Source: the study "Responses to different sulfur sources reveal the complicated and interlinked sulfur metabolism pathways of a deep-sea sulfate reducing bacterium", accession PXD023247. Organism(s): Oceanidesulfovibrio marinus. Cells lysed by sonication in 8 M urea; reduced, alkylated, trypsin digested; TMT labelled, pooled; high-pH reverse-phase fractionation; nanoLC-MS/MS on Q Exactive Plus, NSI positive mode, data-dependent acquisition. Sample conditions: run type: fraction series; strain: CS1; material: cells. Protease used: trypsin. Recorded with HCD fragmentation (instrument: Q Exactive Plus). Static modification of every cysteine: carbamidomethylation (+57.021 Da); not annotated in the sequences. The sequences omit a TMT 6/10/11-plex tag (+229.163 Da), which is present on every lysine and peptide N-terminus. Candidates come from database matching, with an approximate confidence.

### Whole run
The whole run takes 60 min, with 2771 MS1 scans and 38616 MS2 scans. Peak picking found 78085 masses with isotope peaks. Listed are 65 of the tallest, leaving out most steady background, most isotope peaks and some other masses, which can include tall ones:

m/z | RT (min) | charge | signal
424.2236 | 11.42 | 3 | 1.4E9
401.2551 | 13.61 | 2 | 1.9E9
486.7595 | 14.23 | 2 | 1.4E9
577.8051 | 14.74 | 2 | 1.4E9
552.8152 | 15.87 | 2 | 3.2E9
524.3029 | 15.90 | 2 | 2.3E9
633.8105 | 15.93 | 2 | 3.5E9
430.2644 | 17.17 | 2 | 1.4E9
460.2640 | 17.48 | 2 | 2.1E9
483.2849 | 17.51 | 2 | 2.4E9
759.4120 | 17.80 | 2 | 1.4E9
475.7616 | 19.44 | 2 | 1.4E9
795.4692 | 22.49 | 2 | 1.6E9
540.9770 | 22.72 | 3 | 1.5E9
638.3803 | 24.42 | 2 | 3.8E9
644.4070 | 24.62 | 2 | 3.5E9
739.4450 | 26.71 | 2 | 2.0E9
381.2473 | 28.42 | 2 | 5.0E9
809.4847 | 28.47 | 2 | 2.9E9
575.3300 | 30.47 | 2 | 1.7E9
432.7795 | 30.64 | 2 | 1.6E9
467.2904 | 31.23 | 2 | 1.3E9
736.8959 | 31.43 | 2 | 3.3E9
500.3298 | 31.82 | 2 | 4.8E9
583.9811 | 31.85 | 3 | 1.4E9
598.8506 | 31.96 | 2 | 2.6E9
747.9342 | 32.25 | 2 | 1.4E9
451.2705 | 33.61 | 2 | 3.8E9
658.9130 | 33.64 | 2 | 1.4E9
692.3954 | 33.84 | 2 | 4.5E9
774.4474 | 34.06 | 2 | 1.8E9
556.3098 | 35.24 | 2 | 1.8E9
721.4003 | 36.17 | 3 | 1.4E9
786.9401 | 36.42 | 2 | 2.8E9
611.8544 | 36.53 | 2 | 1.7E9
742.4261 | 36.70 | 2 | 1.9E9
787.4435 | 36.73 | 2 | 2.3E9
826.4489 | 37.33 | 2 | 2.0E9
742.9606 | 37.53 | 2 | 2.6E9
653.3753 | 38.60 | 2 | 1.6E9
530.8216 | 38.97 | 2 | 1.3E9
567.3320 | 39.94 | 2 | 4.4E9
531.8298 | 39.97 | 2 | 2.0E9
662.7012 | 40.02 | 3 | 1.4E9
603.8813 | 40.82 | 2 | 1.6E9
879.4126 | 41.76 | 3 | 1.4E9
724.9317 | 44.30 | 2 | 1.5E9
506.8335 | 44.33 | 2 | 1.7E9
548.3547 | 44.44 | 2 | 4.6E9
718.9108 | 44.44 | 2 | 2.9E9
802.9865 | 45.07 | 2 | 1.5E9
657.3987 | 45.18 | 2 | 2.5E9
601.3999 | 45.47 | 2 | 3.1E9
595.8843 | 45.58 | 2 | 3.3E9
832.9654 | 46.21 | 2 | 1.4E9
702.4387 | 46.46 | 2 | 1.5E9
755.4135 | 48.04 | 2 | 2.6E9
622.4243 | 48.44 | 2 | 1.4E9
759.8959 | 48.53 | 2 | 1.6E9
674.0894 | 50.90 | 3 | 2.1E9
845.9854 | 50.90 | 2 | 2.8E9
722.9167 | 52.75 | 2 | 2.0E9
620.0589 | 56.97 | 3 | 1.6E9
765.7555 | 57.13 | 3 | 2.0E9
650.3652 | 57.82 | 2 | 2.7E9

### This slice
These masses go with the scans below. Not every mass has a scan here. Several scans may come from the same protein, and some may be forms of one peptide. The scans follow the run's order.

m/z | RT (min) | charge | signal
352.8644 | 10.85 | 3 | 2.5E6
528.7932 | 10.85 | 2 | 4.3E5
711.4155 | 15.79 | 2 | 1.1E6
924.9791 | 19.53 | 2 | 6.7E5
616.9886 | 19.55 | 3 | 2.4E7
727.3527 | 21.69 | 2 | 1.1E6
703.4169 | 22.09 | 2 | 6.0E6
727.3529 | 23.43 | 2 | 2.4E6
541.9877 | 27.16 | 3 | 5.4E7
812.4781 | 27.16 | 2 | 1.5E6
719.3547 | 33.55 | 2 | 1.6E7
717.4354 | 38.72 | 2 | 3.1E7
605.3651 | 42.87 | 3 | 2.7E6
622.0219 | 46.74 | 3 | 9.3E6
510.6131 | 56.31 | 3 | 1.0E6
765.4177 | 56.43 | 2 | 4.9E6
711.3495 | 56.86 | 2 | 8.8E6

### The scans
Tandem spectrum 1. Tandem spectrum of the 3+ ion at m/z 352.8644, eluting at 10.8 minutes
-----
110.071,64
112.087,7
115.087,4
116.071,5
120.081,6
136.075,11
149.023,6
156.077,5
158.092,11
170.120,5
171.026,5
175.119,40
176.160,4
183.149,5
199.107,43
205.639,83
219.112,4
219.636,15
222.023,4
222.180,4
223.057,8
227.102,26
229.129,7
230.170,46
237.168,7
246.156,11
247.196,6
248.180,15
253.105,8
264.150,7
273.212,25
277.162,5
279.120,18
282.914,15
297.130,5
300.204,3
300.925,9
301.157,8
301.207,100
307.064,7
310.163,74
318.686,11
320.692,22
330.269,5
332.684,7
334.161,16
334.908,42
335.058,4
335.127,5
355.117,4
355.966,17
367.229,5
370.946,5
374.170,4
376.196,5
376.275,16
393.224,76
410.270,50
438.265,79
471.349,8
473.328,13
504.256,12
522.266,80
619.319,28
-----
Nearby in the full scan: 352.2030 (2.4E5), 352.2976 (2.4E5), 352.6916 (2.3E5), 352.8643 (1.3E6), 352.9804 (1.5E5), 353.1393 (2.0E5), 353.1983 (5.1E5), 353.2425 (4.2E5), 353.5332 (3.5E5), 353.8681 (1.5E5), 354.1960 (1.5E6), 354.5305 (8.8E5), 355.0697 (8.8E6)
Match: AHPEFAR [99%]
Protein: Uncharacterized protein (E8L03_15840, A0ABX6NJB6)
Matched peaks:
110.071  H immonium
112.087  R-NH3 immonium
120.081  F immonium
158.092  y1-NH3+
175.119  y1+
199.107  int PE-CO
219.112  int FA
219.636  b2++
227.102  int PE
229.129  y2-NH3+
230.170  whole tag
246.156  y2+
273.212  a1+
301.157  y5-H2O++
301.207  b1+
310.163  y5++
332.684  b4++
374.170  int PEF
376.196  y3-NH3+
393.224  y3+
410.270  a2+
438.265  b2+
504.256  y4-H2O+
522.266  y4+
619.319  y5+

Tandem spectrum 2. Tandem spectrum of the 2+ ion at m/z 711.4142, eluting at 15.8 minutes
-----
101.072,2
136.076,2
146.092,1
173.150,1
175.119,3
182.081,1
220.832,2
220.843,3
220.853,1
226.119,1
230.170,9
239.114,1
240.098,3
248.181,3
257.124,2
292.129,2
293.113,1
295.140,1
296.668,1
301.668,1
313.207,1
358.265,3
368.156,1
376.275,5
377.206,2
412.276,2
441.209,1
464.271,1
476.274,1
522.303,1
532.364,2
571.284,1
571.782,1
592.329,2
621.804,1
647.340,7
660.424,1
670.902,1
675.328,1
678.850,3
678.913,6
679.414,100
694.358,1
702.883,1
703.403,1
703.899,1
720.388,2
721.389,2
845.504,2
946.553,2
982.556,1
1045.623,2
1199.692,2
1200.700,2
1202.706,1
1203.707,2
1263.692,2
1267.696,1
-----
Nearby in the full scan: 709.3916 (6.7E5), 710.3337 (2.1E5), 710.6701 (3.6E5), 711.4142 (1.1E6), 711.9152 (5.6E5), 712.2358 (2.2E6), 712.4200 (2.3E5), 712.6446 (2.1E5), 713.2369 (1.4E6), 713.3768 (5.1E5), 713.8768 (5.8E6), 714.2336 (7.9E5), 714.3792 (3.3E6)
Match: M(+15.99)VTGQQGVK [90%]
Protein: ABC transporter substrate-binding protein (DQK91_18325, A0A6P1ZBF7)
Matched peaks:
101.072  Q immonium
230.170  whole tag
358.265  y1-H2O+
376.275  y1+
377.206  b1+
412.276  b2-CH4SO+
476.274  b2+
532.364  y3+
660.424  y4+
679.414  prec-CH4SO++
845.504  y6+
946.553  y7+
982.556  b8-CH4SO+
1045.623  y8+

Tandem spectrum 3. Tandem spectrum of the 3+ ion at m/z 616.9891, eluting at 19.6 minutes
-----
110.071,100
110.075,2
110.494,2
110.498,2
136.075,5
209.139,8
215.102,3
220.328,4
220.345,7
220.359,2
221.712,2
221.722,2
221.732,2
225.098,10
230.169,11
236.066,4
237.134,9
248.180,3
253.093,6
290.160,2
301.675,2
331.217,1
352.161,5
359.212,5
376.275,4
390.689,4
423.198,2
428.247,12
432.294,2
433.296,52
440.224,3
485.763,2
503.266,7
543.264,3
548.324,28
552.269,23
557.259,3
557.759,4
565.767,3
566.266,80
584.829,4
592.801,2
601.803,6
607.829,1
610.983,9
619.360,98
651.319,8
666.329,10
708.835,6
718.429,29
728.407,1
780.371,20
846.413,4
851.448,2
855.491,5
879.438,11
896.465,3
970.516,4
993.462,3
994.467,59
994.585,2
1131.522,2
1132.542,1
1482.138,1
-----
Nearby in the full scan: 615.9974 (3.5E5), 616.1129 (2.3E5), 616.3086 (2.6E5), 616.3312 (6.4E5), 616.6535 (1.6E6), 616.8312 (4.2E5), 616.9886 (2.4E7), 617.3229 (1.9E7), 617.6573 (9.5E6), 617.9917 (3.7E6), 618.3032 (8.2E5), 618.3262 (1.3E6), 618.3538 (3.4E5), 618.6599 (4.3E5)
Match: ESGYNVDHVADGK [99%]
Protein: DNA-binding response regulator (DQK91_11650, A0A6P1ZIN5)
Matched peaks:
110.071  H immonium
136.075  Y immonium
209.139  int HV-CO
215.102  int VD
225.098  int DH-CO
230.169  whole tag
237.134  int HV
253.093  int DH
331.217  a1+
352.161  int VDH
359.212  b1+
376.275  y1+
423.198  int DHVA
428.247  y6++
433.296  y2+
485.763  y7++
503.266  b3+
548.324  y3+
557.259  b8-H2O++
557.759  b8-H2O++ isotope
566.266  b8++
610.983  prec-H2O+++
619.360  y4+
651.319  b10++
666.329  b4+
708.835  b11++
718.429  y5+
780.371  b5+
851.448  a6+
855.491  y6+
879.438  b6+
970.516  y7+
994.467  b7+
1131.522  b8+

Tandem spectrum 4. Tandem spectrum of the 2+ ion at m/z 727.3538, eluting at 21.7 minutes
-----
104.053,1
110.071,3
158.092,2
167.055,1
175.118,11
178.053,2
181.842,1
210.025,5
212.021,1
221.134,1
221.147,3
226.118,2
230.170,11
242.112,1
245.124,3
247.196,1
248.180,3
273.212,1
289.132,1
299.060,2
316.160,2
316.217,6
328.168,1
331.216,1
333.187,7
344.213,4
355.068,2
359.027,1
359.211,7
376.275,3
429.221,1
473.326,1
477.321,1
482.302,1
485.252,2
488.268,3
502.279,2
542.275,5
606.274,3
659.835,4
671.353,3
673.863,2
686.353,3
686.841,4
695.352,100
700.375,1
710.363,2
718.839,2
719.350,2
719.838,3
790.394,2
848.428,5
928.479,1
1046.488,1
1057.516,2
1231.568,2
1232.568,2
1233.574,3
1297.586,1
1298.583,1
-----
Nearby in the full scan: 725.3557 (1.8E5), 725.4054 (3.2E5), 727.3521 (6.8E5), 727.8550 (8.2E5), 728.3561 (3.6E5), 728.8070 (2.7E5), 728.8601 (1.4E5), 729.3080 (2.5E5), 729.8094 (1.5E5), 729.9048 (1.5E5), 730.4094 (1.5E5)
Match: NM(+15.99)DALMAEASR [99%]
Protein: DNA ligase (ligA, A0ABX6ND56)
Matched peaks:
104.053  M immonium
158.092  y1-NH3+
175.118  y1+
230.170  whole tag
245.124  y2-NH3+
316.160  y3-NH3+
316.217  a1+
333.187  y3+
344.213  b1+
542.275  b3-CH4SO+
606.274  b3+
695.352  prec-CH4SO++
718.839  prec-NH3++
790.394  b5+
848.428  y8+
928.479  b7-CH4SO+
1046.488  y10-CH4SO+
1057.516  b8-CH4SO+

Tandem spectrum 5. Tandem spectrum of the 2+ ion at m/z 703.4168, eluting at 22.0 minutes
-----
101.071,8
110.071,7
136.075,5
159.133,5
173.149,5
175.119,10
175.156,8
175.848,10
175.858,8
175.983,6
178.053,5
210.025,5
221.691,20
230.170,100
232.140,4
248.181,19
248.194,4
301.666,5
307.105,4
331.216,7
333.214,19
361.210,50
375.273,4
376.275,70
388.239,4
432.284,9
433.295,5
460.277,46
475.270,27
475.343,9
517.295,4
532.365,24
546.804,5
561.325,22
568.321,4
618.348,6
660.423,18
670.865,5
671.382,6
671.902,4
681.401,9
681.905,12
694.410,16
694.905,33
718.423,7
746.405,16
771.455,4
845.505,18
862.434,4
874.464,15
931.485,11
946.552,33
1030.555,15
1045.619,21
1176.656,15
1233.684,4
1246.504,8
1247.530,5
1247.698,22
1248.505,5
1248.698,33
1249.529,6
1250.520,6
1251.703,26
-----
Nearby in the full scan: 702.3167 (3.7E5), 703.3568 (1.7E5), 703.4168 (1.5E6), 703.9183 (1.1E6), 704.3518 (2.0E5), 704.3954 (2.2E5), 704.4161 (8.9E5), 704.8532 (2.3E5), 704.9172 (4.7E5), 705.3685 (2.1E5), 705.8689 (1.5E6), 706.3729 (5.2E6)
Relative to scan 2, the neutral mass is about 15.99 Da lighter. Recurring here: that scan's y1+, y3+, y4+, y6+, y7+ and y8+. Shifted by that mass: scan 2's b1+ to 361.210, b2+ to 460.277.
Match: MVTGQQGVK [99%]
Protein: ABC transporter substrate-binding protein (DQK91_18325, A0A6P1ZBF7)
Matched peaks:
101.071  Q immonium
230.170  whole tag
333.214  a1+
361.210  b1+
376.275  y1+
432.284  a2+
460.277  b2+
475.343  y2+
532.365  y3+
561.325  b3+
618.348  b4+
660.423  y4+
694.410  prec-H2O++
694.905  prec-NH3++
746.405  b5+
771.455  y5-NH3+
845.505  y6+
874.464  b6+
931.485  b7+
946.552  y7+
1030.555  b8+
1045.619  y8+

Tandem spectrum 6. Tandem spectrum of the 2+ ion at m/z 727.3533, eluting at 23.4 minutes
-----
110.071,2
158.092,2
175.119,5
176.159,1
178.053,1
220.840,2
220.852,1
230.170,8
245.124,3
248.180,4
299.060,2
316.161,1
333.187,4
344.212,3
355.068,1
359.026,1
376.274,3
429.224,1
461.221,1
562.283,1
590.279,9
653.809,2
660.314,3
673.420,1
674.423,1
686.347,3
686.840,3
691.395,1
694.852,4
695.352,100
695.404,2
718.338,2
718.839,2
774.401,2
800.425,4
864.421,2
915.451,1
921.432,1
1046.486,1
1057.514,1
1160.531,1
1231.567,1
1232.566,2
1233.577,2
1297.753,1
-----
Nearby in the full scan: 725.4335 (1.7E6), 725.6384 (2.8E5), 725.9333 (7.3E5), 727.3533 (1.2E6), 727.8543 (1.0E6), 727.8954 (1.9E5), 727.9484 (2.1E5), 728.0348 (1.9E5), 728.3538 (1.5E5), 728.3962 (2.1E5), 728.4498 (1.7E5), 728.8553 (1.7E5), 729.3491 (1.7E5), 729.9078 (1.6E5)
Same precursor as scan 4, but 2 min later. A modification may sit on another residue here, which would move the fragments between the two sites. Shared peaks include that scan's b1+, y1+ and y3+.
Match: NMDALM(+15.99)AEASR [99%]
Protein: DNA ligase (ligA, A0ABX6ND56)
Matched peaks:
158.092  y1-NH3+
175.119  y1+
230.170  whole tag
245.124  y2-NH3+
316.161  y3-NH3+
333.187  y3+
344.212  b1+
562.283  a3+
590.279  b3+
695.352  prec-CH4SO++
718.839  prec-NH3++
774.401  b5+
800.425  y8-CH4SO+
864.421  y8+
915.451  y9-CH4SO+
921.432  b6+
1046.486  y10-CH4SO+
1057.514  b8-CH4SO+

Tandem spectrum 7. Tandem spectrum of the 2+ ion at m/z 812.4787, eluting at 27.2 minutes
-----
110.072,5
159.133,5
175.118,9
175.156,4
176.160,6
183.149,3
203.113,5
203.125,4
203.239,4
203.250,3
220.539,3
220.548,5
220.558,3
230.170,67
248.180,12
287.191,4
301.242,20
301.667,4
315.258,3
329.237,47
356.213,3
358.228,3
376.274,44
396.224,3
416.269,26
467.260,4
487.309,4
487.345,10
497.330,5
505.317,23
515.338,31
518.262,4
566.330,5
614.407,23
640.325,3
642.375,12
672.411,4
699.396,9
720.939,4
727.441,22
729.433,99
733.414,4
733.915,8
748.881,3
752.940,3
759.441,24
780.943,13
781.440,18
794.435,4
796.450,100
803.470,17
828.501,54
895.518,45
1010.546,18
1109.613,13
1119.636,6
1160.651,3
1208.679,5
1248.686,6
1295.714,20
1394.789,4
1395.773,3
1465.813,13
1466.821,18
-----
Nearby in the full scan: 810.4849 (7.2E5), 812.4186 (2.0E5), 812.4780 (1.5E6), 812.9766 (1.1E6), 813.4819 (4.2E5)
Match: VSVVDVPGHEK [99%]
Protein: Selenocysteine-specific elongation factor (selB, A0A6P1ZIN4)
Matched peaks:
110.072  H immonium
230.170  whole tag
301.242  a1+
329.237  b1+
376.274  y1+
416.269  b2+
487.309  y2-H2O+
487.345  a3+
497.330  b3-H2O+
505.317  y2+
515.338  b3+
614.407  b4+
642.375  y3+
699.396  y4+
729.433  b5+
796.450  y5+
803.470  prec-H2O++
828.501  b6+
895.518  y6+
1010.546  y7+
1109.613  y8+
1119.636  b9+
1208.679  y9+
1248.686  b10+
1295.714  y10+

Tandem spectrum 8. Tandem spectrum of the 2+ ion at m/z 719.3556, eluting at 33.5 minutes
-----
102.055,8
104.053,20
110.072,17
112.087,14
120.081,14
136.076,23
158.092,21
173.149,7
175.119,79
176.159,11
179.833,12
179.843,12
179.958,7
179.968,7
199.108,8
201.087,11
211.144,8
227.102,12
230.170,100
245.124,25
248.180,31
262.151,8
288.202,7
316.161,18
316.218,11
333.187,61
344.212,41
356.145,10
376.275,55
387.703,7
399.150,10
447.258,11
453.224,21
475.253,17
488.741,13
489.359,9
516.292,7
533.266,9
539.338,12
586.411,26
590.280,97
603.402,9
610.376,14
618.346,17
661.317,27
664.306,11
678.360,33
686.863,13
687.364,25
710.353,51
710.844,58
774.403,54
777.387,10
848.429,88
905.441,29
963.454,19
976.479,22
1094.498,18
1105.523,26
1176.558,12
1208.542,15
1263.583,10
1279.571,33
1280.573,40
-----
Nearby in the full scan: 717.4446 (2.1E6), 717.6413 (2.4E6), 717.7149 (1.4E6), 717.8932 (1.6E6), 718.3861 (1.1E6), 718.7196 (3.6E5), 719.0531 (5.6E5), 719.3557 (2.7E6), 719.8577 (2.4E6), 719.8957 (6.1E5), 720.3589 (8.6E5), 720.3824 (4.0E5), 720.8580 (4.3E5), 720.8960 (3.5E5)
Relative to scan 6, the neutral mass is about 16.00 Da lighter. The peaks in common include scan 6's b1+, b3+, b5+, y1+ and y3+. Moved by the same mass: that scan's b6+ to 905.441, y8+ to 848.429.
Match: NMDALMAEASR [99%]
Protein: DNA ligase (ligA, A0ABX6ND56)
Matched peaks:
102.055  E immonium
104.053  M immonium
112.087  R-NH3 immonium
158.092  y1-NH3+
175.119  y1+
201.087  int AE
230.170  whole tag
245.124  y2-NH3+
262.151  y2+
316.161  y3-NH3+
316.218  a1+
333.187  y3+
344.212  b1+
447.258  a2+
475.253  b2+
533.266  y5+
590.280  b3+
661.317  b4+
664.306  y6+
710.353  prec-H2O++
710.844  prec-NH3++
774.403  b5+
777.387  y7+
848.429  y8+
905.441  b6+
963.454  y9+
976.479  b7+
1094.498  y10+
1105.523  b8+
1176.558  b9+
1263.583  b10+

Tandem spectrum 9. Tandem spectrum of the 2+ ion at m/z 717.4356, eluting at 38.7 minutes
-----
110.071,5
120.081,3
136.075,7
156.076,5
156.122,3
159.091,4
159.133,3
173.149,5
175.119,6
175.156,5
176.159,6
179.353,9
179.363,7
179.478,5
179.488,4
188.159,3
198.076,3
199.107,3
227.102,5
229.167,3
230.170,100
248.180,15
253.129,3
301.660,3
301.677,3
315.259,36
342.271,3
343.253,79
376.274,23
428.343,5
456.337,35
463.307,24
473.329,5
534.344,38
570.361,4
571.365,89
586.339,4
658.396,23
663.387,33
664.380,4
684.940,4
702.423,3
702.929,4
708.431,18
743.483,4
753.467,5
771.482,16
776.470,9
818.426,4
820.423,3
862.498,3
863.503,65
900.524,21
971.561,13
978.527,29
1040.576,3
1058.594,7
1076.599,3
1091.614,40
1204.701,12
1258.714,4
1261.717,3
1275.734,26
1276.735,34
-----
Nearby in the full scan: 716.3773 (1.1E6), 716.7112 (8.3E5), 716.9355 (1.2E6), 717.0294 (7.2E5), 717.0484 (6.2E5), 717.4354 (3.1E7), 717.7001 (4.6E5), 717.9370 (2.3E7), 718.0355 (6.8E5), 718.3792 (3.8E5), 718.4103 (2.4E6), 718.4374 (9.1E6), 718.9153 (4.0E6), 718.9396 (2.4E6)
Match: IIDSIEASK [99%]
Protein: DNA ligase (ligA, A0ABX6ND56)
Matched peaks:
230.170  whole tag
315.259  a1+
343.253  b1+
376.274  y1+
428.343  a2+
456.337  b2+
463.307  y2+
534.344  y3+
571.365  b3+
658.396  b4+
663.387  y4+
708.431  prec-H2O++
743.483  a5+
753.467  b5-H2O+
771.482  b5+
776.470  y5+
863.503  y6+
900.524  b6+
971.561  b7+
978.527  y7+
1040.576  b8-H2O+
1058.594  b8+
1091.614  y8+

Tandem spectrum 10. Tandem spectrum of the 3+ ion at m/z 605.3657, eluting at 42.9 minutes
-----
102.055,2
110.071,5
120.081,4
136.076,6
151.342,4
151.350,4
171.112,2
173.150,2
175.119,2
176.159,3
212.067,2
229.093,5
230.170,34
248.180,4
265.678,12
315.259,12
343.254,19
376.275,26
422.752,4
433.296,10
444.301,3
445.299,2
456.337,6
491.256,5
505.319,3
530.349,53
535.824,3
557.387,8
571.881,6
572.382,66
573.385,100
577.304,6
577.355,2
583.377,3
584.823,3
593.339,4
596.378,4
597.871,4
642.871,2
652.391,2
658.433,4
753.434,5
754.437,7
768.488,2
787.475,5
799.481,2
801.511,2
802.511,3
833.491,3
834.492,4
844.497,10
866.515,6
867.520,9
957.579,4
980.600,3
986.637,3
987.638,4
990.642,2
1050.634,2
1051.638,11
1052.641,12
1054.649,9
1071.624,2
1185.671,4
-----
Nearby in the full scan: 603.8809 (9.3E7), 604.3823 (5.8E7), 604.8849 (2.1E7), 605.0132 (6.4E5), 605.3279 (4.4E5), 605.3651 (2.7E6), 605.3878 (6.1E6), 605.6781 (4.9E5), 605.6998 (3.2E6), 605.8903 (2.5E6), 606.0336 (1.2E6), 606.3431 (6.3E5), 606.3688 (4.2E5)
Match: TLLTEGLNNVPGK [95%]
Protein: Ribonucleoside triphosphate reductase (E8L03_12815, A0ABX6NGK4)
Matched peaks:
102.055  E immonium
230.170  whole tag
265.678  y3++
376.275  y1+
433.296  y2+
444.301  b2+
530.349  y3+
557.387  b3+
658.433  b4+
787.475  b5+
844.497  b6+
957.579  b7+
1071.624  b8+
1185.671  b9+

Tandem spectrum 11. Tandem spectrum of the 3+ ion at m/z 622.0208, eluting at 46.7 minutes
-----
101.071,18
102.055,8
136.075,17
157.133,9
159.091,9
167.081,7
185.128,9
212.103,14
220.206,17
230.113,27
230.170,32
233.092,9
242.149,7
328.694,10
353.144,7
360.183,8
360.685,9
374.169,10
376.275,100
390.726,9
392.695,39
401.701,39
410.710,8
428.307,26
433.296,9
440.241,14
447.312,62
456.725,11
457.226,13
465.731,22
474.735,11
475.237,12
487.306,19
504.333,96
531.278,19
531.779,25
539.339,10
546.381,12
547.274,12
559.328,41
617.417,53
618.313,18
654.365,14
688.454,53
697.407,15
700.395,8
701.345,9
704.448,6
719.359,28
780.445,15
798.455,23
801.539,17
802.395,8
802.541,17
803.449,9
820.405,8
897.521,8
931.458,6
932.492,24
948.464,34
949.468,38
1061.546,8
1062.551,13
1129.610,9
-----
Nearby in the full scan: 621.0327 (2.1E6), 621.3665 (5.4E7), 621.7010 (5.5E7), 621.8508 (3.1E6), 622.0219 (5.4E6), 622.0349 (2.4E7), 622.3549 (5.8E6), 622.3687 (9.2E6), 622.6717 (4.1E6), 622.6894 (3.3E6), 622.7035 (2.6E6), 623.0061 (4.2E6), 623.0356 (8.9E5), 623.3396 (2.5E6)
Match: ESLPFEIDGTVAK [99%]
Protein: DNA ligase (ligA, A0ABX6ND56)
Matched peaks:
102.055  E immonium
230.170  whole tag
376.275  y1+
447.312  y2+
546.381  y3+
559.328  b3+
704.448  y5+
803.449  b5+
932.492  b6+

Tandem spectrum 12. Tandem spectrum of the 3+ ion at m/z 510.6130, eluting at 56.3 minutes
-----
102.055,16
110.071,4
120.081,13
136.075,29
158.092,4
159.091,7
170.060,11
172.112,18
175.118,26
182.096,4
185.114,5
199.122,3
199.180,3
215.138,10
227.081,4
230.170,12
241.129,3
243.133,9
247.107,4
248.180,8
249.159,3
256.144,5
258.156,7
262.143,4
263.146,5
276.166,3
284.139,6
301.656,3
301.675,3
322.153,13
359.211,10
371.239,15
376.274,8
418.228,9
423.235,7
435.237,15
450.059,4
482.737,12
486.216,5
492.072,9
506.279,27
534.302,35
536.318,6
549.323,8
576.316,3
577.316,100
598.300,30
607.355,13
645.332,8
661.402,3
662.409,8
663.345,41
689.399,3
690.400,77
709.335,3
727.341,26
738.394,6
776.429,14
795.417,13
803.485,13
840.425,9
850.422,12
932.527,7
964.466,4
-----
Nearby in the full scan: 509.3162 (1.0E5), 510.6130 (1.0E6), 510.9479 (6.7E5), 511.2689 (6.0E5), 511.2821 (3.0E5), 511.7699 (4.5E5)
Match: EFALLEYLM(+15.99)R [99%]
Protein: DNA-binding response regulator (DQK91_11650, A0A6P1ZIN5)
Matched peaks:
102.055  E immonium
120.081  F immonium
136.075  Y immonium
158.092  y1-NH3+
175.118  y1+
215.138  int LE-CO
230.170  whole tag
243.133  int LE
258.156  y2-CH4SO+
322.153  y2+
359.211  b1+
371.239  y3-CH4SO+
435.237  y3+
506.279  b2+
534.302  y4-CH4SO+
549.323  a3+
577.316  b3+
598.300  y4+
662.409  a4+
663.345  y5-CH4SO+
690.400  b4+
709.335  y5-H2O+
727.341  y5+
776.429  y6-CH4SO+
803.485  b5+
840.425  y6+
932.527  b6+

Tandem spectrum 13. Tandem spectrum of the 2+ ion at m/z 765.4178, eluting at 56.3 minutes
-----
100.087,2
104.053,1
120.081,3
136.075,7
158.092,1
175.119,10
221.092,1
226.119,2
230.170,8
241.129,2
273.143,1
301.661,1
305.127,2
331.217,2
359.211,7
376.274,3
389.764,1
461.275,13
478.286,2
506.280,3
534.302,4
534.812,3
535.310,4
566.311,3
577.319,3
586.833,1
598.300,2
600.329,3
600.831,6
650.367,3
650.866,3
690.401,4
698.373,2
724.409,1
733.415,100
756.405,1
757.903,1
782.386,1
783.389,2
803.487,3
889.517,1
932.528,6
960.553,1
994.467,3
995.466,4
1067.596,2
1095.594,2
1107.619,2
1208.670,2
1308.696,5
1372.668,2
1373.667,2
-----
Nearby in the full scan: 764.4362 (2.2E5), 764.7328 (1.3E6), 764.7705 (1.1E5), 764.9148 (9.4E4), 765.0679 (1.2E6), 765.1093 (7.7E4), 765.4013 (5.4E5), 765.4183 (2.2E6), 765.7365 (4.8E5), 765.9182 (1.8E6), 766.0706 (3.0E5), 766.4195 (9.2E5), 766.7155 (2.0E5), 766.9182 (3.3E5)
The same neutral mass as scan 12, at another charge and at about the same time. Recurring here: that scan's b1+, b2+, b3+, b4+, b5+, b6+, y1+ and y4+.
Match: EFALLEYLM(+15.99)R [99%]
Protein: DNA-binding response regulator (DQK91_11650, A0A6P1ZIN5)
Matched peaks:
104.053  M immonium
120.081  F immonium
136.075  Y immonium
158.092  y1-NH3+
175.119  y1+
230.170  whole tag
305.127  y2-NH3+
331.217  a1+
359.211  b1+
478.286  a2+
506.280  b2+
534.302  y4-CH4SO+
577.319  b3+
598.300  y4+
690.401  b4+
733.415  prec-CH4SO++
756.405  prec-H2O++
803.487  b5+
889.517  y7-CH4SO+
932.528  b6+
960.553  y8-CH4SO+
1067.596  a7+
1095.594  b7+
1107.619  y9-CH4SO+
1208.670  b8+

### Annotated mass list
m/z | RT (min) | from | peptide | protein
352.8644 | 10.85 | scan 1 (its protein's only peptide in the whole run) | AHPEFAR | Uncharacterized protein (A0ABX6NJB6) (rests on one peptide)
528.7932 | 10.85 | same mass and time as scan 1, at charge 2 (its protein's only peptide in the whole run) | AHPEFAR | Uncharacterized protein (A0ABX6NJB6) (rests on one peptide)
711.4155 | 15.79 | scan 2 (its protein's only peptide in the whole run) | M(+15.99)VTGQQGVK | ABC transporter substrate-binding protein (A0A6P1ZBF7) (rests on one peptide)
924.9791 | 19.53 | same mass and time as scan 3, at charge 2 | ESGYNVDHVADGK | DNA-binding response regulator (A0A6P1ZIN5)
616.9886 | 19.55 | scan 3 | ESGYNVDHVADGK | DNA-binding response regulator (A0A6P1ZIN5)
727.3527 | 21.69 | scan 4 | NM(+15.99)DALMAEASR | ligA
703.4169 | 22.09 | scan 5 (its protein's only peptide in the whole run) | MVTGQQGVK | ABC transporter substrate-binding protein (A0A6P1ZBF7) (rests on one peptide)
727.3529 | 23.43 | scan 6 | NMDALM(+15.99)AEASR | ligA
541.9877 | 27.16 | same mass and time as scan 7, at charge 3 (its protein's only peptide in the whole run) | VSVVDVPGHEK | selB (rests on one peptide)
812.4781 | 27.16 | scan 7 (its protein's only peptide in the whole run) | VSVVDVPGHEK | selB (rests on one peptide)
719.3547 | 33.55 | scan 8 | NMDALMAEASR | ligA
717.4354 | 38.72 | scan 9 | IIDSIEASK | ligA
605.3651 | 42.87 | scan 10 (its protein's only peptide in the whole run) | TLLTEGLNNVPGK | Ribonucleoside triphosphate reductase (A0ABX6NGK4) (rests on one peptide)
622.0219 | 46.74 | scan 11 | ESLPFEIDGTVAK | ligA
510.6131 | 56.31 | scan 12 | EFALLEYLM(+15.99)R | DNA-binding response regulator (A0A6P1ZIN5)
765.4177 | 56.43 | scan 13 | EFALLEYLM(+15.99)R | DNA-binding response regulator (A0A6P1ZIN5)
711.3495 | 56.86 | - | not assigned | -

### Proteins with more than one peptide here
- Scans 3, 12 and 13: 2 peptides of DNA-binding response regulator (DQK91_11650, A0A6P1ZIN5). These scans cover residues 22-34 and 155-164 of its 225 residues.
- Scans 4, 6, 8, 9 and 11: 3 peptides of DNA ligase (ligA, A0ABX6ND56). These scans cover residues 294-306, 511-519 and 549-559 of its 696 residues.